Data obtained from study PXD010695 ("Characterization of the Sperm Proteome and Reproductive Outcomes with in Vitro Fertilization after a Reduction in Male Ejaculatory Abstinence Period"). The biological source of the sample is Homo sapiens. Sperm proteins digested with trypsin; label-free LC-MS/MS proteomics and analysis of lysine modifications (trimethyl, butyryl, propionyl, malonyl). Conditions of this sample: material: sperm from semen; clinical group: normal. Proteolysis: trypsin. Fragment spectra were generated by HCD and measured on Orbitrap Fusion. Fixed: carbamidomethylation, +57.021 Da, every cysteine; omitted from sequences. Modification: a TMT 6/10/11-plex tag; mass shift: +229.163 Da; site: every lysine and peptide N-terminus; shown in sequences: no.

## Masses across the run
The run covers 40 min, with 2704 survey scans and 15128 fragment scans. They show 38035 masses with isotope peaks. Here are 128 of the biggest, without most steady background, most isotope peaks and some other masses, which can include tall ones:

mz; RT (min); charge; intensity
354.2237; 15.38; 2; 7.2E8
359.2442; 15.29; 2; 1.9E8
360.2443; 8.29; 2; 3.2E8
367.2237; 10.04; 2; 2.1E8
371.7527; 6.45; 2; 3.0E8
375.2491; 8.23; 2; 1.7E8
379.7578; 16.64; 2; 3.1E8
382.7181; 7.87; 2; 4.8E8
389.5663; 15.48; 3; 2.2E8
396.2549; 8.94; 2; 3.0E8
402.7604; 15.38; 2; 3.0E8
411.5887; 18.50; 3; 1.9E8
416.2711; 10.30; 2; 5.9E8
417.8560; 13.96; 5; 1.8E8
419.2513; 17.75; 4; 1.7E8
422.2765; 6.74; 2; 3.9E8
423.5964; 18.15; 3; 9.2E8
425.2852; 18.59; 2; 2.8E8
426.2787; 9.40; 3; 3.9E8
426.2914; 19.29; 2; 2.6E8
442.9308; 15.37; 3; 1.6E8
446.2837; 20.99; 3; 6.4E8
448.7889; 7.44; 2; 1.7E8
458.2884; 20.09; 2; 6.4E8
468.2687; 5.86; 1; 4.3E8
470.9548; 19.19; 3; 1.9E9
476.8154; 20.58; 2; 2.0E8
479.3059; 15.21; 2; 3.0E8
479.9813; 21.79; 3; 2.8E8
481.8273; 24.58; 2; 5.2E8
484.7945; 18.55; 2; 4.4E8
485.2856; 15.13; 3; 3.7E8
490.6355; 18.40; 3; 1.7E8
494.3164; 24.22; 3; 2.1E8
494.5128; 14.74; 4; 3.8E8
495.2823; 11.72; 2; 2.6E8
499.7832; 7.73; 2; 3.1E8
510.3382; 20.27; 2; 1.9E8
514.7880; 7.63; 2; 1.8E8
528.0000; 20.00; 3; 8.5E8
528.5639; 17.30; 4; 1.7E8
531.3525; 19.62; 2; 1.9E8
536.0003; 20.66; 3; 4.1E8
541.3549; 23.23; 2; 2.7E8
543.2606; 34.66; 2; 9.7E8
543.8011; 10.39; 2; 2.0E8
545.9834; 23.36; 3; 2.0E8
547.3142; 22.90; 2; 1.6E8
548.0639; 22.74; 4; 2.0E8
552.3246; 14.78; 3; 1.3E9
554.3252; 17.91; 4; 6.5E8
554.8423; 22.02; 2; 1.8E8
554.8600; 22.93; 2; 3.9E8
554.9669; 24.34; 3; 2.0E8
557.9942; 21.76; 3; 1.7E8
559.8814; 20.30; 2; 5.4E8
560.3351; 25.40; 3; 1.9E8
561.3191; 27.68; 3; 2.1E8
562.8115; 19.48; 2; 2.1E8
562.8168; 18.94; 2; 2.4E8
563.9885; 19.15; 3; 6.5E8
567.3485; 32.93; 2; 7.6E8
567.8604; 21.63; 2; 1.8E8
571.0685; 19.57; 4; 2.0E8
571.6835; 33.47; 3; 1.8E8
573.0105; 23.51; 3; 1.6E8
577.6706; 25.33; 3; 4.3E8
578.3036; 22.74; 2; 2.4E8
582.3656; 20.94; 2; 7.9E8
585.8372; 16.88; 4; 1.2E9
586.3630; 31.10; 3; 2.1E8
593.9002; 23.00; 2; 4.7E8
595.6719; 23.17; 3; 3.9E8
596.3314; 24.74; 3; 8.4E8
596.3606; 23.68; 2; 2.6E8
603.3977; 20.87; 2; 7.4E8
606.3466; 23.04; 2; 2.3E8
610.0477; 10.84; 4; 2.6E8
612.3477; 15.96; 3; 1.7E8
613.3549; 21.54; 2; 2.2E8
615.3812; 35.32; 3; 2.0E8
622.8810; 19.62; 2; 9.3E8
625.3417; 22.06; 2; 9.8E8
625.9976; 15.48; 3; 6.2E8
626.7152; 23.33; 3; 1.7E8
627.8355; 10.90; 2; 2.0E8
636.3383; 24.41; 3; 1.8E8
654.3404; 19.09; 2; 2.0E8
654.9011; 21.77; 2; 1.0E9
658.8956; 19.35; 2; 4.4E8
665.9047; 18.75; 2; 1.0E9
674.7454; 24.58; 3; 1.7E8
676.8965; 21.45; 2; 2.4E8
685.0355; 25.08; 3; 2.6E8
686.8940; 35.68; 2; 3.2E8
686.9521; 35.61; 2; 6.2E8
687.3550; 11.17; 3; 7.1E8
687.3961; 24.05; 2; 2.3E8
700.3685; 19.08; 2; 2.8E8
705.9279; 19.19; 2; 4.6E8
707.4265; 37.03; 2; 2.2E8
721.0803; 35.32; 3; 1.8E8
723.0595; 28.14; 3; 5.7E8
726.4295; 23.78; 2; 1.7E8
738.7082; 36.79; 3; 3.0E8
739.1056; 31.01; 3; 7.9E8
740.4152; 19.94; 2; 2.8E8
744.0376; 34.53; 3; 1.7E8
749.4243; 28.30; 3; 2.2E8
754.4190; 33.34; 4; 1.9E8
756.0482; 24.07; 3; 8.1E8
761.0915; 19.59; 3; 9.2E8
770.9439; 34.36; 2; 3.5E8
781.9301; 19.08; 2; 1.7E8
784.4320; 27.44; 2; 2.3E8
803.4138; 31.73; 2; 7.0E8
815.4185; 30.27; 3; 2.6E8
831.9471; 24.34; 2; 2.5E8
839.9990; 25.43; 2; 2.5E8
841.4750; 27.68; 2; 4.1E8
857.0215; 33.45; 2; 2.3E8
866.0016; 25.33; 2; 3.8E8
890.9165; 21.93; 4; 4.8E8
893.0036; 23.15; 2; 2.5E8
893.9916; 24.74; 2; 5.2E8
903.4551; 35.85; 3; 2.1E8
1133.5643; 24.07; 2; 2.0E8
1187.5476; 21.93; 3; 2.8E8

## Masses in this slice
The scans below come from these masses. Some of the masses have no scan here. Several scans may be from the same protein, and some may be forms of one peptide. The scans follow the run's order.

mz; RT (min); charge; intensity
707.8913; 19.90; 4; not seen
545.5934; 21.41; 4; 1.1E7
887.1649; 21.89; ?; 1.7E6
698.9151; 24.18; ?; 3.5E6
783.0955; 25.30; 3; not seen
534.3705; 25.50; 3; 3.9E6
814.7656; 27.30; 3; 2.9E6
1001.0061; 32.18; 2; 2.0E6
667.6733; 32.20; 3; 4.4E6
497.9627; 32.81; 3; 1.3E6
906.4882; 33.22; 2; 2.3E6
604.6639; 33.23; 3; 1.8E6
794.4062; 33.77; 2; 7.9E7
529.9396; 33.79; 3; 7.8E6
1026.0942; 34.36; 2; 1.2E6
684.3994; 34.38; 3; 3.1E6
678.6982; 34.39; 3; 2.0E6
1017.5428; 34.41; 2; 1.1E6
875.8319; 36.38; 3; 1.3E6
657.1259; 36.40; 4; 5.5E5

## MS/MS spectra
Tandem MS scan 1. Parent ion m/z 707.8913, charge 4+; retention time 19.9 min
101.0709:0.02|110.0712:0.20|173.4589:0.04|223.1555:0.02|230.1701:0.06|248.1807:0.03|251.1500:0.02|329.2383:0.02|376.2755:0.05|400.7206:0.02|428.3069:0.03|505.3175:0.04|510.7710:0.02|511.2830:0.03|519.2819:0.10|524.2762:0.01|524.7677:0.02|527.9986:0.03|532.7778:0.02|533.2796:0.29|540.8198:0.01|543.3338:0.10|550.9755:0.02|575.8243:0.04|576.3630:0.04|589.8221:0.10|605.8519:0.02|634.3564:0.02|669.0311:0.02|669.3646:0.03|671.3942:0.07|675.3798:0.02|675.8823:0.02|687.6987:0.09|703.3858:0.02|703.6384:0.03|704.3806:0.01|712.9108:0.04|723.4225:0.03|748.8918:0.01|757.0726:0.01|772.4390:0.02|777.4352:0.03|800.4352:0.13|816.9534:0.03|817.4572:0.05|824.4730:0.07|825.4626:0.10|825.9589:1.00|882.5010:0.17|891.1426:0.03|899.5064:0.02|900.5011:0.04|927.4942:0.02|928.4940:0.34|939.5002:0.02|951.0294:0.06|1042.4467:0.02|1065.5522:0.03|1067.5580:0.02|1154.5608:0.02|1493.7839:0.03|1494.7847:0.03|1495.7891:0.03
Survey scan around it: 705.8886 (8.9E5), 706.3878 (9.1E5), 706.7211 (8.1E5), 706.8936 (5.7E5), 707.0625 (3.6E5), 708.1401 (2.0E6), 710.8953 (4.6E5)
Possible peptides:
1. VVDQEQHLPEKQDTFAEK (confidence 99%)
Source protein: Intermembrane lipid transfer protein VPS13A (VPS13A, Q96RL7)
Marked peaks:
101.0709: imm Q
110.0712: imm H
223.1555: int(HL-CO)
230.1701: cleaved tag
251.1500: int(HL)
329.2383: b1
376.2755: y1
428.3069: b2
505.3175: y2
524.2762: b7-H2O^2
524.7677: b7-NH3^2
533.2796: b7^2
543.3338: b3
550.9755: y10^3
589.8221: b8^2
634.3564: y12^3
669.0311: b13^3
669.3646: b13^3 isotope
671.3942: b4
703.3858: precursor-H2O^4
703.6384: precursor-NH3^4
712.9108: y8^2
723.4225: y4
772.4390: a5
777.4352: y9^2
800.4352: b5
816.9534: y10-H2O^2
817.4572: y10-H2O^2 isotope
824.4730: y5
825.9589: y10^2
882.5010: y11^2
900.5011: a6
928.4940: b6
939.5002: y6
951.0294: y12^2
1065.5522: b7
1067.5580: y7

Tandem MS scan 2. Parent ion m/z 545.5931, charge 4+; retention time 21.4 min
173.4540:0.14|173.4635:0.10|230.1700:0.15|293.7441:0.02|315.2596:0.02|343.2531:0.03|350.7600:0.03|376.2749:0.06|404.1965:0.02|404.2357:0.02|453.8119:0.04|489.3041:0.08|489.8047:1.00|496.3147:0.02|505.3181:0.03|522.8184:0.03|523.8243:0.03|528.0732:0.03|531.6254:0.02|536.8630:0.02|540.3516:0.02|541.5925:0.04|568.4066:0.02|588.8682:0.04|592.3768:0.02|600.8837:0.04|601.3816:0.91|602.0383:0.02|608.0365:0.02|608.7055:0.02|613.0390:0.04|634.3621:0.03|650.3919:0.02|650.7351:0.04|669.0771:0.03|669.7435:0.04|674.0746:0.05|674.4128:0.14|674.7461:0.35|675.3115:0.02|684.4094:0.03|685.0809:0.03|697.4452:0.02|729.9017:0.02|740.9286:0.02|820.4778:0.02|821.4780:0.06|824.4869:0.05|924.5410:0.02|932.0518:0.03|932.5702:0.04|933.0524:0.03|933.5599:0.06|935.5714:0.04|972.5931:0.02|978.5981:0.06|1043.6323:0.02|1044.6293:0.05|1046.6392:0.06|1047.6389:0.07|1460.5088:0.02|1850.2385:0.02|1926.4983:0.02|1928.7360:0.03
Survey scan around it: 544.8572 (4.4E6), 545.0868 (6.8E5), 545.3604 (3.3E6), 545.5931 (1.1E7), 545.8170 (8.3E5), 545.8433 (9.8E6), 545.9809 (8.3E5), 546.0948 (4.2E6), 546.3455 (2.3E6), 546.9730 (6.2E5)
Possible peptides:
1. IKYDPLKEEK (confidence 99%)
Source protein: Intermembrane lipid transfer protein VPS13A (VPS13A, Q96RL7)
Marked peaks:
230.1700: cleaved tag
315.2596: a1
343.2531: b1
350.7600: b2^2
376.2749: y1
489.8047: b4^2
496.3147: y4^2
505.3181: y2
592.3768: y6-H2O^2
601.3816: y6^2
602.0383: b9^3
613.0390: y9^3
634.3621: y3
697.4452: int(PLKE)
978.5981: b4

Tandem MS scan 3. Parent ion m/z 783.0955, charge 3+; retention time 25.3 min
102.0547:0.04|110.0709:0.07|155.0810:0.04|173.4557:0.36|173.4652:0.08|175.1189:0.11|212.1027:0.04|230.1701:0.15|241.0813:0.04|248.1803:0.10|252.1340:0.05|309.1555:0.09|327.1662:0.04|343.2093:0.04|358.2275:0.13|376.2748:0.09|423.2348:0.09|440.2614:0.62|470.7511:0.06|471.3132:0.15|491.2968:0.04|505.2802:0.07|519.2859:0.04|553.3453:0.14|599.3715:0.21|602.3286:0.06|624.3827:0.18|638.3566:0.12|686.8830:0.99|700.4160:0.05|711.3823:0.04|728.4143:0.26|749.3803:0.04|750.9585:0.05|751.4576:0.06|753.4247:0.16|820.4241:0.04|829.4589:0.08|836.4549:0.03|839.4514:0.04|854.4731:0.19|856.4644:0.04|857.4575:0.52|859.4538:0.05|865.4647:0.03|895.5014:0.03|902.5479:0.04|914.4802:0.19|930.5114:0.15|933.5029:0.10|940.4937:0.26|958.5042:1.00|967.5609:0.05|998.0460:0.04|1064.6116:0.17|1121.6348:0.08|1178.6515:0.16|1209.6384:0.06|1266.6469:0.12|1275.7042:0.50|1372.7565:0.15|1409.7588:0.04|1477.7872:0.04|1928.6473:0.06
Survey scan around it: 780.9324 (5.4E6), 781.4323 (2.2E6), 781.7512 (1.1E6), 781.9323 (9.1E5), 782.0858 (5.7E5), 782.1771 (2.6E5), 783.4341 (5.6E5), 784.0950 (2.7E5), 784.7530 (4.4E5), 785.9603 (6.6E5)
Possible peptides: none found

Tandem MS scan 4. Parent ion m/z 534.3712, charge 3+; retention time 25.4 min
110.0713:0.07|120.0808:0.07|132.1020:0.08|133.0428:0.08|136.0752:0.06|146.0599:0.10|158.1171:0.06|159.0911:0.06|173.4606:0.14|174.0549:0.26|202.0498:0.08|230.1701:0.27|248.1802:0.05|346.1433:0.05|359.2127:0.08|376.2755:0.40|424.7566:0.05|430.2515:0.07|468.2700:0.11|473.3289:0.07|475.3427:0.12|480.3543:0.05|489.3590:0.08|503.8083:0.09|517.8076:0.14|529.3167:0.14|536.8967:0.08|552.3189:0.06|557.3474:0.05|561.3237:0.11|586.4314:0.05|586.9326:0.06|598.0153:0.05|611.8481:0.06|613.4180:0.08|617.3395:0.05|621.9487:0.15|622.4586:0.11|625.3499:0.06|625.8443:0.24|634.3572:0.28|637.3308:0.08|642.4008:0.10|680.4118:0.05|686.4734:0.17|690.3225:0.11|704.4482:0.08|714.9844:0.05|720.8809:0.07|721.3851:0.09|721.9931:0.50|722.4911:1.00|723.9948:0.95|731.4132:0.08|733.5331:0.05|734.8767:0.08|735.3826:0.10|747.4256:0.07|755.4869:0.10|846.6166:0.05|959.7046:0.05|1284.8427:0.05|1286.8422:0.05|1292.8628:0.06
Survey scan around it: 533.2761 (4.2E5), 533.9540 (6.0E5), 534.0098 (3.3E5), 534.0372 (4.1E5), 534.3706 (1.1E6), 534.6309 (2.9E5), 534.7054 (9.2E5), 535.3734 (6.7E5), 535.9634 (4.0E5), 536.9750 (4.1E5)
Possible peptides:
1. EAVLLLKK (confidence 99%)
Source protein: Large ribosomal subunit protein uL4 (RPL4, P36578)
Marked peaks:
230.1701: cleaved tag
359.2127: b1
376.2755: y1
430.2515: b2
480.3543: y4^2
529.3167: b3
536.8967: y5^2
586.4314: y6^2
586.9326: y6^2 isotope
613.4180: b7^2
621.9487: y7^2
642.4008: b4
733.5331: y2
755.4869: b5
846.6166: y3
959.7046: y4

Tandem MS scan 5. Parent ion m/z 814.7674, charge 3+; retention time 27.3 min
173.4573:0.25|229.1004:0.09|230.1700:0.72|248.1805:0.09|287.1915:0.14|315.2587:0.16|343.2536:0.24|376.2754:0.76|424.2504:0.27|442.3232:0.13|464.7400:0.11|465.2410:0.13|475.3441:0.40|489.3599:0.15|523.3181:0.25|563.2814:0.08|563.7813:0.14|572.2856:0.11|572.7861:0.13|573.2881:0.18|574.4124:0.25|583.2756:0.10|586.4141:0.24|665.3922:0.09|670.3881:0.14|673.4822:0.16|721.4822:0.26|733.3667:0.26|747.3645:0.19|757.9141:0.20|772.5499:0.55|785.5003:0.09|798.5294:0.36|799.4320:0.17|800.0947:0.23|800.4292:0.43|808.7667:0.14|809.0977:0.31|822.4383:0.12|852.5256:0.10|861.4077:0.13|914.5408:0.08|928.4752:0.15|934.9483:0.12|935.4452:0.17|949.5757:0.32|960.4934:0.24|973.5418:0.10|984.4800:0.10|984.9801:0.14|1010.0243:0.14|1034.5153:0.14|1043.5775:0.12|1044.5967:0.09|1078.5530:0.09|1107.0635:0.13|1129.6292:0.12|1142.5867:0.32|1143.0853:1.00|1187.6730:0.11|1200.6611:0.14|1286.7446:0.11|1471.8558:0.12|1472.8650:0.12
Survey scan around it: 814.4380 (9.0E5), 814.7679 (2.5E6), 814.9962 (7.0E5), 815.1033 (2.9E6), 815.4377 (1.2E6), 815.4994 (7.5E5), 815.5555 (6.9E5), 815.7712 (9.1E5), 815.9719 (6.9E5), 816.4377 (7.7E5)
Possible peptides: no reliable match

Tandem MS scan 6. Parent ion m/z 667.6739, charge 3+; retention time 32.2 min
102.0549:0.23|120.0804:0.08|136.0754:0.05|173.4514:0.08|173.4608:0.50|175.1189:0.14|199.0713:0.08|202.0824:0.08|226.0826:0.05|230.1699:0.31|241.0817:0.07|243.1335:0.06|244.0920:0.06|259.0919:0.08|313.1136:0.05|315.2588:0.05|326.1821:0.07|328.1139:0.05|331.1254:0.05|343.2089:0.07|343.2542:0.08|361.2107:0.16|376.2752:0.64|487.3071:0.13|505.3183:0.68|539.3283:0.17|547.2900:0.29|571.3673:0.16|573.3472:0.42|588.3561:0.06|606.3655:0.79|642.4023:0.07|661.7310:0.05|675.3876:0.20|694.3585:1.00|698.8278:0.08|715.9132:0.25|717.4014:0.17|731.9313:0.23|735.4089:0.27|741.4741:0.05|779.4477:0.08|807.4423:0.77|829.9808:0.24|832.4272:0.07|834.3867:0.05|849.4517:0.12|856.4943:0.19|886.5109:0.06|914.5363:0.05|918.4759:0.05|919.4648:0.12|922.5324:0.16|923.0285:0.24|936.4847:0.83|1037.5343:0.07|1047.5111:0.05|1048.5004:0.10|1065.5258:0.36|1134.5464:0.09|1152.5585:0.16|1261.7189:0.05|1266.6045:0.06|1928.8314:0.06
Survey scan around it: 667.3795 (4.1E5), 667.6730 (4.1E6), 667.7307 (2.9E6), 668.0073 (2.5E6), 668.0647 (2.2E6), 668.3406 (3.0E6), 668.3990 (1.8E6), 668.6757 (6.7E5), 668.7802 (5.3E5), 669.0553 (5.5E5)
Possible peptides:
1. MWFLEESNETEK (confidence 99%)
Source protein: Intermembrane lipid transfer protein VPS13A (VPS13A, Q96RL7)
Marked peaks:
102.0549: imm E
120.0804: imm F
202.0824: int(SN)
226.0826: int(NE-H2O)
230.1699: cleaved tag
241.0817: int(EE-H2O)
243.1335: int(LE)
244.0920: int(NE)
259.0919: int(EE)
313.1136: int(ESN-H2O)
331.1254: int(ESN)
361.2107: b1
376.2752: y1
487.3071: y2-H2O
505.3183: y2
547.2900: b2
588.3561: y3-H2O
606.3655: y3
694.3585: b3
717.4014: y4-H2O
735.4089: y4
779.4477: a4
807.4423: b4
832.4272: y5-NH3
849.4517: y5
918.4759: b5-H2O
919.4648: y6-NH3
936.4847: b5
1037.5343: a6
1047.5111: b6-H2O
1048.5004: y7-NH3
1065.5258: b6
1134.5464: b7-H2O
1152.5585: b7
1266.6045: b8

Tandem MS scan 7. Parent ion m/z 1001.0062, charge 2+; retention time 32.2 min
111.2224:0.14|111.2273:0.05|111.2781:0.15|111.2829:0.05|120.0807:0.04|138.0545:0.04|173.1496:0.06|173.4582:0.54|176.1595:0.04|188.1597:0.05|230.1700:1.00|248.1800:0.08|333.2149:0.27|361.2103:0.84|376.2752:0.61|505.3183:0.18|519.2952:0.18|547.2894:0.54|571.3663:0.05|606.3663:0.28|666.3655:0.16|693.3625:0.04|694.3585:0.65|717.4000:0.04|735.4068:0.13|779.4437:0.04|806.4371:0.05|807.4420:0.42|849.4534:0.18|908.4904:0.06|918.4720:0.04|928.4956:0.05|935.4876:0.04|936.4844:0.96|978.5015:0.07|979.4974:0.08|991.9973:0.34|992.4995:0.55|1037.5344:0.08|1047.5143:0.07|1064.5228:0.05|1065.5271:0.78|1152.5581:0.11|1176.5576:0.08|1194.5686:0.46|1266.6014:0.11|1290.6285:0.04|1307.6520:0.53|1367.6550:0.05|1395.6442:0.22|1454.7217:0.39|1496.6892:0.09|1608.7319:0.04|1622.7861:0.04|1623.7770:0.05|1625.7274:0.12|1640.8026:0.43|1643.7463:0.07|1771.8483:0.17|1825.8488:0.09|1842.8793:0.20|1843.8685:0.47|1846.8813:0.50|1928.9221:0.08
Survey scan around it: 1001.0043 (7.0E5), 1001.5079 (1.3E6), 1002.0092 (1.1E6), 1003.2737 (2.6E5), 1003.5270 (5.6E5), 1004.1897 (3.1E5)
The same neutral mass as scan 6, in a different charge state and at about the same time. The peaks in common include that scan's b6, b7, b8, y1, y2, y3, y4 and y5.
Possible peptides:
1. MWFLEESNETEK (confidence 99%)
Source protein: Intermembrane lipid transfer protein VPS13A (VPS13A, Q96RL7)
Marked peaks:
120.0807: imm F
230.1700: cleaved tag
333.2149: a1
361.2103: b1
376.2752: y1
505.3183: y2
519.2952: a2
547.2894: b2
606.3663: y3
666.3655: a3
694.3585: b3
717.4000: y4-H2O
735.4068: y4
779.4437: a4
807.4420: b4
849.4534: y5
908.4904: a5
918.4720: b5-H2O
936.4844: b5
991.9973: precursor-H2O^2
992.4995: precursor-NH3^2
1037.5344: a6
1047.5143: b6-H2O
1065.5271: b6
1152.5581: b7
1176.5576: y8-H2O
1194.5686: y8
1266.6014: b8
1290.6285: y9-NH3
1307.6520: y9
1367.6550: a9
1395.6442: b9
1454.7217: y10
1496.6892: b10
1622.7861: y11-H2O
1623.7770: y11-NH3
1625.7274: b11
1640.8026: y11

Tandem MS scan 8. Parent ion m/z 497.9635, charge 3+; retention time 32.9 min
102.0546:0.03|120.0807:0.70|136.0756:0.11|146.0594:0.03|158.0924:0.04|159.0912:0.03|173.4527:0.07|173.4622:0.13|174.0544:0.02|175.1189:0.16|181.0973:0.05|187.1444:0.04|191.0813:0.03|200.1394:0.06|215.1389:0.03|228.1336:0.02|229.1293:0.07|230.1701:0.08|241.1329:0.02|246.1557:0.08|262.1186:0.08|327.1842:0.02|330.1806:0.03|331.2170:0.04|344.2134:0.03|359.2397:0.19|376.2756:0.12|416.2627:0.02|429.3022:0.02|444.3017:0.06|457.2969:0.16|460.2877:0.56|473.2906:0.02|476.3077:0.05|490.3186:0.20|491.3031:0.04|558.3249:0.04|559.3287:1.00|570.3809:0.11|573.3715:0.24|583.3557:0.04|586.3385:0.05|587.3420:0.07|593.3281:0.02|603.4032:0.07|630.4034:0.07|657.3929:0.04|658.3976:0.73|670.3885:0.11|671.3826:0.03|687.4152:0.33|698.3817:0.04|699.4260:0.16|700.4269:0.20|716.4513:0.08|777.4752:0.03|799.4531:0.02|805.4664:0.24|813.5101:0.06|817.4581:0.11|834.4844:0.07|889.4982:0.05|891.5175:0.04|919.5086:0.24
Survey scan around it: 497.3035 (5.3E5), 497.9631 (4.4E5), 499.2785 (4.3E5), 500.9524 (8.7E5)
Possible peptides:
1. TLDVFNITIAR (confidence 99%)
Source protein: Intermembrane lipid transfer protein VPS13A (VPS13A, Q96RL7)
Marked peaks:
120.0807: imm F
158.0924: y1-NH3
175.1189: y1
187.1444: int(IT-CO)
200.1394: int(NI-CO)
215.1389: int(IT)
228.1336: int(NI)
229.1293: y2-NH3
230.1701: cleaved tag
246.1557: y2
262.1186: int(FN)
331.2170: b1
344.2134: y6^2
359.2397: y3
444.3017: b2
460.2877: y4
559.3287: b3
573.3715: y5
630.4034: a4
658.3976: b4
670.3885: y6-NH3
687.4152: y6
777.4752: a5
805.4664: b5
817.4581: y7-NH3
834.4844: y7
891.5175: a6
919.5086: b6

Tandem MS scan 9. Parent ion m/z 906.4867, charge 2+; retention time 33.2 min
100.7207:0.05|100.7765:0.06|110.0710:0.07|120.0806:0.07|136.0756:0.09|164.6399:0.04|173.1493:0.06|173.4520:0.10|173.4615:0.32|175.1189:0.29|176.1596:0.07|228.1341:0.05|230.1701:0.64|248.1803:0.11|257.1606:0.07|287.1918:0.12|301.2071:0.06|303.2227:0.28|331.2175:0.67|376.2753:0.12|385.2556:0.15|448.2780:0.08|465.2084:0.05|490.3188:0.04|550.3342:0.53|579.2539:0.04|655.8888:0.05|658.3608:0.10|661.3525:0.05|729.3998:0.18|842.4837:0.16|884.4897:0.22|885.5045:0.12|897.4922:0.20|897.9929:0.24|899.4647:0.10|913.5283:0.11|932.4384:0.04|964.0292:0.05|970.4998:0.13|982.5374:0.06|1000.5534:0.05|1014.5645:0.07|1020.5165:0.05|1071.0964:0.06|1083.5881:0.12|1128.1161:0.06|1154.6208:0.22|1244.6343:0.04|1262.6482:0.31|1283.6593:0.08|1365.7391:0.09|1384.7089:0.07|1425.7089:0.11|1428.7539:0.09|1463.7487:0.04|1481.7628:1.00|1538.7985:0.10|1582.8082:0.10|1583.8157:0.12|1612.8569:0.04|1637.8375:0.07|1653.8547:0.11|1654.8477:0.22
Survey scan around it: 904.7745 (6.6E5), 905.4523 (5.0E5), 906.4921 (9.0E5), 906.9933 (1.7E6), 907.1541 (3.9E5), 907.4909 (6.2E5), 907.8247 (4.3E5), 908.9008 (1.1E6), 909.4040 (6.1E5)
Possible peptides:
1. TPTEALASFDYIVR (confidence 90%)
Source protein: Prostaglandin E synthase 2 (PTGES2, Q9H7Z7)
Marked peaks:
120.0806: imm F
136.0756: imm Y
175.1189: y1
230.1701: cleaved tag
257.1606: y2-NH3
303.2227: a1
331.2175: b1
550.3342: y4
658.3608: b4
729.3998: b5
842.4837: b6
897.4922: precursor-H2O^2
897.9929: precursor-H2O^2 isotope
899.4647: y7
913.5283: b7
970.4998: y8
982.5374: b8-H2O
1000.5534: b8
1083.5881: y9
1154.6208: y10
1244.6343: b10-H2O
1262.6482: b10
1283.6593: y11
1384.7089: y12
1425.7089: b11
1463.7487: y13-H2O
1481.7628: y13
1538.7985: b12

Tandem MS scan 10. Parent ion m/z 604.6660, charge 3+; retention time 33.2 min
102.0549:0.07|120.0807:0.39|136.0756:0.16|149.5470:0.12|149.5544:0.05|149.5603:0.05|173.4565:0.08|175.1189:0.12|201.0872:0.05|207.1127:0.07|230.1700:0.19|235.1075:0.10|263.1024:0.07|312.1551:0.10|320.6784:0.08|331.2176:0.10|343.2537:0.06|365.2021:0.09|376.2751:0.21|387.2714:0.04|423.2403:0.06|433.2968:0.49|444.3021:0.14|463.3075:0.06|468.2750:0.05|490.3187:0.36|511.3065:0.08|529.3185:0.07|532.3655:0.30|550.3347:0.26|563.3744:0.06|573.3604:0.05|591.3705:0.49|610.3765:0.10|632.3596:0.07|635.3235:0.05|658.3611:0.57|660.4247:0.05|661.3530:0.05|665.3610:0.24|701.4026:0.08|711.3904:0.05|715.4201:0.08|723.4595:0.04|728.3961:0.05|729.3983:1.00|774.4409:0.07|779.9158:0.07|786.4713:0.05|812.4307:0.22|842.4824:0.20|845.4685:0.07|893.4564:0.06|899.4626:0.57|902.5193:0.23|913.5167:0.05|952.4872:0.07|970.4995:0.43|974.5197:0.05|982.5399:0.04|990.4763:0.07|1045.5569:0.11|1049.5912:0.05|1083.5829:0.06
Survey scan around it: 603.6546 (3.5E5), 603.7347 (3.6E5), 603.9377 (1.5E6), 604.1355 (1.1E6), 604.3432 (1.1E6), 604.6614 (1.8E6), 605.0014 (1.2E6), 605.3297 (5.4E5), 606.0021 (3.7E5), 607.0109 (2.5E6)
Same neutral mass as scan 9, at another charge and at about the same time. Shared peaks include that scan's b5, b6, b7, y1, y4, y7, y8 and y9.
Possible peptides:
1. TPTEALASFDYIVR (confidence 99%)
Source protein: Prostaglandin E synthase 2 (PTGES2, Q9H7Z7)
Marked peaks:
102.0549: imm E
120.0807: imm F
136.0756: imm Y
175.1189: y1
201.0872: int(EA)
207.1127: int(SF-CO)
230.1700: cleaved tag
235.1075: int(SF)
263.1024: int(FD)
331.2176: b1
387.2714: y3
511.3065: b3-H2O
529.3185: b3
550.3347: y4
658.3611: b4
665.3610: y5
701.4026: a5
711.3904: b5-H2O
729.3983: b5
812.4307: y6
842.4824: b6
899.4626: y7
913.5167: b7
952.4872: y8-H2O
970.4995: y8
982.5399: b8-H2O
1083.5829: y9
Likely also present: ITFPVDFVTGDKFDENAQVGK (5+, m/z 603.73): y1 376.2751, y2 433.2968, b2 444.3021, y3 532.3655, b3 591.3705, y4 660.4247, b6 902.5193, b7 1049.5912

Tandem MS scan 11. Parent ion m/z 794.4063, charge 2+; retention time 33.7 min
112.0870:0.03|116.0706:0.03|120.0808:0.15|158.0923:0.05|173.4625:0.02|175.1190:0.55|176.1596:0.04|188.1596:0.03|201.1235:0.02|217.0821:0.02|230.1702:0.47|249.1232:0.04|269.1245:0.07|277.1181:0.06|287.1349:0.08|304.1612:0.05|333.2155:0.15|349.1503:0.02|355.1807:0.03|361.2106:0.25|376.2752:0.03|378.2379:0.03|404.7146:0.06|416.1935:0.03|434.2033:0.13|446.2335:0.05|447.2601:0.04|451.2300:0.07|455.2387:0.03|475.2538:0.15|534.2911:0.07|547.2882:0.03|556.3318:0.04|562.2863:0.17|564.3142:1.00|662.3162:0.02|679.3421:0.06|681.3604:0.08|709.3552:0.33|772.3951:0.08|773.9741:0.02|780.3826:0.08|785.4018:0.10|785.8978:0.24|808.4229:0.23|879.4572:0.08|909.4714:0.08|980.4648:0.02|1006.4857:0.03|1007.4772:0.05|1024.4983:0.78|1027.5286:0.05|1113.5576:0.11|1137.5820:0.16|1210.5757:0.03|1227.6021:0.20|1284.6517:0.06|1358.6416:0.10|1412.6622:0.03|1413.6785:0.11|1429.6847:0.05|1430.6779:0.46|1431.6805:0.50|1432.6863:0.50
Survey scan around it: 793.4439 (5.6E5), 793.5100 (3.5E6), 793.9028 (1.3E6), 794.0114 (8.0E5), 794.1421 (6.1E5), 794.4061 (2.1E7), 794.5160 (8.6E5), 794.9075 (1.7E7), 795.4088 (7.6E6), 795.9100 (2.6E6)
Possible peptides:
1. MNSFVTDIFER (confidence 99%)
Source protein: Histone H2B type 1-A (H2BC1, Q96A08)
Marked peaks:
112.0870: imm R-NH3
120.0808: imm F
158.0923: y1-NH3
175.1190: y1
201.1235: int(VT)
217.0821: int(TD)
230.1702: cleaved tag
249.1232: int(FE-CO)
277.1181: int(FE)
287.1349: y2-NH3
304.1612: y2
333.2155: a1
349.1503: int(NSF)
361.2106: b1
434.2033: y3-NH3
447.2601: a2
451.2300: y3
475.2538: b2
534.2911: a3
547.2882: y4-NH3
562.2863: b3
564.3142: y4
662.3162: y5-NH3
679.3421: y5
681.3604: a4
709.3552: b4
780.3826: y6
785.4018: precursor-H2O^2
785.8978: precursor-NH3^2
808.4229: b5
879.4572: y7
909.4714: b6
1006.4857: b7-H2O
1007.4772: b7-NH3
1024.4983: b7
1113.5576: y9
1137.5820: b8
1210.5757: y10-NH3
1227.6021: y10
1284.6517: b9

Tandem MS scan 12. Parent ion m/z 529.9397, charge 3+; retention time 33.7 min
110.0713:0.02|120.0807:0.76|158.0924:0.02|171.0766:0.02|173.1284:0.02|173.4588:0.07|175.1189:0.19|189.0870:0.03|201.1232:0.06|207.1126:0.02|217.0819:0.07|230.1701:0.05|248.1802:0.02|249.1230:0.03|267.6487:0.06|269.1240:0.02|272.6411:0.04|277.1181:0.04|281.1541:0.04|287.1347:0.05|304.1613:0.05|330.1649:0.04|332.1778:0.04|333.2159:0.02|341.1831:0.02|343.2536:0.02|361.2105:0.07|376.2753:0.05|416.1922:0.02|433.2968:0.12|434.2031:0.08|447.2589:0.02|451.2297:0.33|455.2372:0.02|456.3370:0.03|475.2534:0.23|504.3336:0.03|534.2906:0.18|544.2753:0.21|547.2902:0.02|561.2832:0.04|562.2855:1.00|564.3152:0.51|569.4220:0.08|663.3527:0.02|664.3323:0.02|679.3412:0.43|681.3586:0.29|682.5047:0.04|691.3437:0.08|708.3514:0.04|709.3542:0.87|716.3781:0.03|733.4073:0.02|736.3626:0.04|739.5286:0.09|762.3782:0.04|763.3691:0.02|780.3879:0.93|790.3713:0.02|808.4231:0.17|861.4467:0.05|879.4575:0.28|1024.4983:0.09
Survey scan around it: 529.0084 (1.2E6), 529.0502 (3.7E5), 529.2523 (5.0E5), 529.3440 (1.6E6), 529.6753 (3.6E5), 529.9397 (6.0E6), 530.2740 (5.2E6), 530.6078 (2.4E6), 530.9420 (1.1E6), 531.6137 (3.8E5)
Same neutral mass as scan 11, at another charge and at about the same time. Recurring here: scan 11's b7, y1, y2, y3, y4, y5, y6 and y7.
Possible peptides:
1. MNSFVTDIFER (confidence 99%)
Source protein: Histone H2B type 1-A (H2BC1, Q96A08)
Marked peaks:
120.0807: imm F
158.0924: y1-NH3
173.1284: int(VT-CO)
175.1189: y1
189.0870: int(TD-CO)
201.1232: int(VT)
217.0819: int(TD)
230.1701: cleaved tag
249.1230: int(FE-CO)
277.1181: int(FE)
287.1347: y2-NH3
304.1613: y2
330.1649: int(TDI)
333.2159: a1
361.2105: b1
434.2031: y3-NH3
447.2589: a2
451.2297: y3
475.2534: b2
534.2906: a3
544.2753: b3-H2O
547.2902: y4-NH3
562.2855: b3
564.3152: y4
679.3412: y5
681.3586: a4
691.3437: b4-H2O
709.3542: b4
762.3782: y6-H2O
763.3691: y6-NH3
780.3879: y6
808.4231: b5
861.4467: y7-H2O
879.4575: y7
1024.4983: b7

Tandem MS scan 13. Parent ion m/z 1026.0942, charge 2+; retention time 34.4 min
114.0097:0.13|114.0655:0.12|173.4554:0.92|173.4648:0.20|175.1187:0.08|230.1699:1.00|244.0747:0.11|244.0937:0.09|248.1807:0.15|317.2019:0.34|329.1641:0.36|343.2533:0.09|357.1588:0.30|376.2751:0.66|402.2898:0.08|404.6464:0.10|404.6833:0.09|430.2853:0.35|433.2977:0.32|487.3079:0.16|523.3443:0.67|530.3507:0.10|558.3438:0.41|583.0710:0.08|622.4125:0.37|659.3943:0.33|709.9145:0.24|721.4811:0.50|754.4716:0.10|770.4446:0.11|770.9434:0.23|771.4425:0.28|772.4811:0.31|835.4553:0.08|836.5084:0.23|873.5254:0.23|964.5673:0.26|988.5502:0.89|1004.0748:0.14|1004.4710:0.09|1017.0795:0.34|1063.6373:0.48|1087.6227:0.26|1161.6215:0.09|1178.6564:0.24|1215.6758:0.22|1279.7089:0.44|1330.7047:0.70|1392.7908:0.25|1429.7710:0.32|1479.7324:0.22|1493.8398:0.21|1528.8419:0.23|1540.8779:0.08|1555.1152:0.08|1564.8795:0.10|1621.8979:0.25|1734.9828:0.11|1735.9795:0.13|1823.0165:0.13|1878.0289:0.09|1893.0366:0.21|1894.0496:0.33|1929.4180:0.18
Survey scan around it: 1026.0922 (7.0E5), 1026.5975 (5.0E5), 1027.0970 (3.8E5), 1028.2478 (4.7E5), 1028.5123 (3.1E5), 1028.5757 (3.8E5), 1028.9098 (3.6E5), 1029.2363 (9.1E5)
Possible peptides:
1. SIGATLTDVQDVVFK (confidence 99%)
Source protein: Intermembrane lipid transfer protein VPS13A (VPS13A, Q96RL7)
Marked peaks:
230.1699: cleaved tag
244.0937: int(QD)
317.2019: b1
376.2751: y1
402.2898: a2
430.2853: b2
487.3079: b3
523.3443: y2
530.3507: a4
558.3438: b4
622.4125: y3
659.3943: b5
721.4811: y4
754.4716: b6-H2O
772.4811: b6
836.5084: y5
873.5254: b7
964.5673: y6
988.5502: b8
1017.0795: precursor-H2O^2
1063.6373: y7
1087.6227: b9
1178.6564: y8
1215.6758: b10
1279.7089: y9
1330.7047: b11
1392.7908: y10
1429.7710: b12
1493.8398: y11
1528.8419: b13
1564.8795: y12
1621.8979: y13
1734.9828: y14
1735.9795: y14 isotope

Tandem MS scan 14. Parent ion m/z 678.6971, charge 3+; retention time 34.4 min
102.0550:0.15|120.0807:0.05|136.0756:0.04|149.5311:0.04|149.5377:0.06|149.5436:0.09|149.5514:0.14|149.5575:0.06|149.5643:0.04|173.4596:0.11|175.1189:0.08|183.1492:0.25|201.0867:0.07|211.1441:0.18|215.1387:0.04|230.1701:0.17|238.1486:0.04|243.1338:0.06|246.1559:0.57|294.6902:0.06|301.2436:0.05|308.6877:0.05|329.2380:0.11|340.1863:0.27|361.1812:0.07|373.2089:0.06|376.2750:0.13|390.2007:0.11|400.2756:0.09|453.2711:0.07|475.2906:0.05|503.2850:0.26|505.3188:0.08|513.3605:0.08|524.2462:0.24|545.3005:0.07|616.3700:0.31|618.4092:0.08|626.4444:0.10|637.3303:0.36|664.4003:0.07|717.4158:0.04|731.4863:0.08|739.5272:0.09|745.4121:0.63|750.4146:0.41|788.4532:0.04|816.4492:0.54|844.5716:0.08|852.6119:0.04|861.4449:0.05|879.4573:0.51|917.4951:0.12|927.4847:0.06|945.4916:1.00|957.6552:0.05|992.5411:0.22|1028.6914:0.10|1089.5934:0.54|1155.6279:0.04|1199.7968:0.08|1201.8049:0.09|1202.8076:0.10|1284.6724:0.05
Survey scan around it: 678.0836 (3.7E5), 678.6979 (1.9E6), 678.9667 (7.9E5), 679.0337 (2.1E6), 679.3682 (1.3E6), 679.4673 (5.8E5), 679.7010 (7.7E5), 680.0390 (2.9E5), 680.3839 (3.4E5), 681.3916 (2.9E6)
Possible peptides:
1. CIIEAEPLEIIYDAR (confidence 99%)
Source protein: Intermembrane lipid transfer protein VPS13A (VPS13A, Q96RL7)
Marked peaks:
102.0550: imm E
136.0756: imm Y
175.1189: y1
183.1492: int(PL-CO)
201.0867: int(EA)
211.1441: int(PL)
215.1387: int(IE-CO)
230.1701: cleaved tag
243.1338: int(IE)
246.1559: y2
340.1863: int(EPL)
361.1812: y3
390.2007: b1
453.2711: int(PLEI)
475.2906: a2
503.2850: b2
524.2462: y4
545.3005: y9^2
616.3700: b3
637.3303: y5
717.4158: a4
745.4121: b4
750.4146: y6
788.4532: a5
816.4492: b5
861.4449: y7-H2O
879.4573: y7
917.4951: a6
927.4847: b6-H2O
945.4916: b6
992.5411: y8
1089.5934: y9
1155.6279: b8
1284.6724: b9
Likely also present: VALLLLEK (2+, m/z 678.97): y1 376.2750, b2 400.2756, y2 505.3188, b3 513.3605, b4 626.4444, y4 731.4863, b5 739.5272, y5 844.5716, b6 852.6119, y6 957.6552, y7 1028.6914

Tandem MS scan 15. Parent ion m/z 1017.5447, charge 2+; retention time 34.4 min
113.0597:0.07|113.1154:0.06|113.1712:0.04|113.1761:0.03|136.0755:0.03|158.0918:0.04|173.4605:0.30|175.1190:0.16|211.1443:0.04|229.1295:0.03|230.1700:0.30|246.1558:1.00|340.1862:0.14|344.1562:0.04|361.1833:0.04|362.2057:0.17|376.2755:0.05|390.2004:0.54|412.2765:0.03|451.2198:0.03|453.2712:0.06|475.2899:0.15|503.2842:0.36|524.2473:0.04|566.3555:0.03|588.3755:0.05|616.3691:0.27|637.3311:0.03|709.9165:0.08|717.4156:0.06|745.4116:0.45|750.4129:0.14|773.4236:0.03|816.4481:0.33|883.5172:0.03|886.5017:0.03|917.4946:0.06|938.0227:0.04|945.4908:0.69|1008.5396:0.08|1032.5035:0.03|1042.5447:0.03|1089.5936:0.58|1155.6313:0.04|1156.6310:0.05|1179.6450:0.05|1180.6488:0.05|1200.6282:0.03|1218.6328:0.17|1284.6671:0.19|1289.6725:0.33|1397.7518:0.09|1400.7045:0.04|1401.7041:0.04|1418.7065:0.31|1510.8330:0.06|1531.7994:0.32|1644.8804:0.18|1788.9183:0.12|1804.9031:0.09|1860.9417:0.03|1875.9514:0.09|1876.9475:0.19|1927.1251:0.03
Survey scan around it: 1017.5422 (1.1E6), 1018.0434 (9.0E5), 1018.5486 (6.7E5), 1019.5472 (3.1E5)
The same neutral mass as scan 14, at another charge and at about the same time. Recurring here: scan 14's b9, y1, y2, y3, y4, y5, y6 and y9.
Possible peptides:
1. CIIEAEPLEIIYDAR (confidence 99%)
Source protein: Intermembrane lipid transfer protein VPS13A (VPS13A, Q96RL7)
Marked peaks:
136.0755: imm Y
158.0918: y1-NH3
175.1190: y1
211.1443: int(PL)
229.1295: y2-NH3
230.1700: cleaved tag
246.1558: y2
340.1862: int(EPL)
344.1562: y3-NH3
361.1833: y3
362.2057: a1
390.2004: b1
453.2712: int(PLEI)
475.2899: a2
503.2842: b2
524.2473: y4
566.3555: int(PLEII)
588.3755: a3
616.3691: b3
637.3311: y5
717.4156: a4
745.4116: b4
750.4129: y6
816.4481: b5
917.4946: a6
945.4908: b6
1008.5396: precursor-H2O^2
1042.5447: b7
1089.5936: y9
1155.6313: b8
1156.6310: b8 isotope
1200.6282: y10-H2O
1218.6328: y10
1284.6671: b9
1289.6725: y11
1397.7518: b10
1400.7045: y12-H2O
1401.7041: y12-H2O isotope
1418.7065: y12
1510.8330: b11
1531.7994: y13
1644.8804: y14
1788.9183: b13

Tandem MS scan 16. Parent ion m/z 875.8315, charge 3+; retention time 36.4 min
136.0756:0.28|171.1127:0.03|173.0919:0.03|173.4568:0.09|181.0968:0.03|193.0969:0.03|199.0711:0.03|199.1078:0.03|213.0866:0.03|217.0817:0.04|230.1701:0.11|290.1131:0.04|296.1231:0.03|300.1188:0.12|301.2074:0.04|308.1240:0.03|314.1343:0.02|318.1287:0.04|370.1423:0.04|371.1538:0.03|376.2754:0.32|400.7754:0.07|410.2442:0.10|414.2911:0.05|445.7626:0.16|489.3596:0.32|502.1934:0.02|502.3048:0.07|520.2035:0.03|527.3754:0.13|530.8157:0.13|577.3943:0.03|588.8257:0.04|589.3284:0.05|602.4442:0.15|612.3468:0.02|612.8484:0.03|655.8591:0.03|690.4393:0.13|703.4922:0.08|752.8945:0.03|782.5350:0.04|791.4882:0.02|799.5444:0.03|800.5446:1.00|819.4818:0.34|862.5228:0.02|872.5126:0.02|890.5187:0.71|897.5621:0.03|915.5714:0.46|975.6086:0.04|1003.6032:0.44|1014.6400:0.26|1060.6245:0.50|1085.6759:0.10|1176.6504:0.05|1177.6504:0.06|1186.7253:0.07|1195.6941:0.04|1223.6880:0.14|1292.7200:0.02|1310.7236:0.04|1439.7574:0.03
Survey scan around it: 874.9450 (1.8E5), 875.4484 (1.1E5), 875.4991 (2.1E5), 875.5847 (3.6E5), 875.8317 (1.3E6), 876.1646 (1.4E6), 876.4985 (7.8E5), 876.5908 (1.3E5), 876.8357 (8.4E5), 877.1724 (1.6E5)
Possible peptides:
1. ALLYEAIGYSETAVDPTLLK (confidence 99%)
Source protein: Intermembrane lipid transfer protein VPS13A (VPS13A, Q96RL7)
Marked peaks:
136.0756: imm Y
171.1127: int(IG)
173.0919: int(TA)
181.0968: int(PT-H2O)
199.0711: int(SE-H2O)
199.1078: int(PT)
213.0866: int(DP)
217.0817: int(SE)
230.1701: cleaved tag
290.1131: int(GYS-H2O)
296.1231: int(DPT-H2O)
300.1188: int(SET-H2O)
301.2074: b1
308.1240: int(GYS)
314.1343: int(DPT)
318.1287: int(SET)
376.2754: y1
400.7754: y5^2
414.2911: b2
489.3596: y2
527.3754: b3
602.4442: y3
690.4393: b4
703.4922: y4
782.5350: y5-H2O
791.4882: a5
800.5446: y5
819.4818: b5
862.5228: a6
872.5126: b6-H2O
890.5187: b6
897.5621: y6-H2O
915.5714: y6
975.6086: a7
1003.6032: b7
1014.6400: y7
1060.6245: b8
1085.6759: y8
1186.7253: y9
1195.6941: a9
1223.6880: b9
1292.7200: b10-H2O
1310.7236: b10
1439.7574: b11

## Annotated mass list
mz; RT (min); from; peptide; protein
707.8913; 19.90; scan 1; VVDQEQHLPEKQDTFAEK; VPS13A
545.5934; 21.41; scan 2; IKYDPLKEEK; VPS13A
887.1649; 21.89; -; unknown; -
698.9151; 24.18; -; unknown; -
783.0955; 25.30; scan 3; unknown; -
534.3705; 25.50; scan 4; EAVLLLKK; RPL4
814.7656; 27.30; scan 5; unknown; -
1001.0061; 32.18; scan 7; MWFLEESNETEK; VPS13A
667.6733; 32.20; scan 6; MWFLEESNETEK; VPS13A
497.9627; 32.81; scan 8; TLDVFNITIAR; VPS13A
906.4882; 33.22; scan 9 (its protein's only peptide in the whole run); TPTEALASFDYIVR; PTGES2 (rests on one peptide)
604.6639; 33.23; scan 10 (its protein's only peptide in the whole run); TPTEALASFDYIVR; PTGES2 (rests on one peptide)
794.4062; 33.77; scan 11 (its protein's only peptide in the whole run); MNSFVTDIFER; H2BC1 (rests on one peptide)
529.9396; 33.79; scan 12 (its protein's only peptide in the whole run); MNSFVTDIFER; H2BC1 (rests on one peptide)
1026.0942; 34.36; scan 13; SIGATLTDVQDVVFK; VPS13A
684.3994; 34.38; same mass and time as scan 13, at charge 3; SIGATLTDVQDVVFK; VPS13A
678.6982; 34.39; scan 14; CIIEAEPLEIIYDAR; VPS13A
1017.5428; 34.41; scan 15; CIIEAEPLEIIYDAR; VPS13A
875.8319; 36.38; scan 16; ALLYEAIGYSETAVDPTLLK; VPS13A
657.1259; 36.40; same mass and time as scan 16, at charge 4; ALLYEAIGYSETAVDPTLLK; VPS13A

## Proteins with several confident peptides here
- Scans 1, 2, 6, 7, 8, 13, 14, 15 and 16: 7 peptides of Intermembrane lipid transfer protein VPS13A (VPS13A, Q96RL7). These scans cover residues 96-105, 125-142, 392-402, 464-483, 582-596, 1697-1708 and 2810-2824 of its 3174 residues.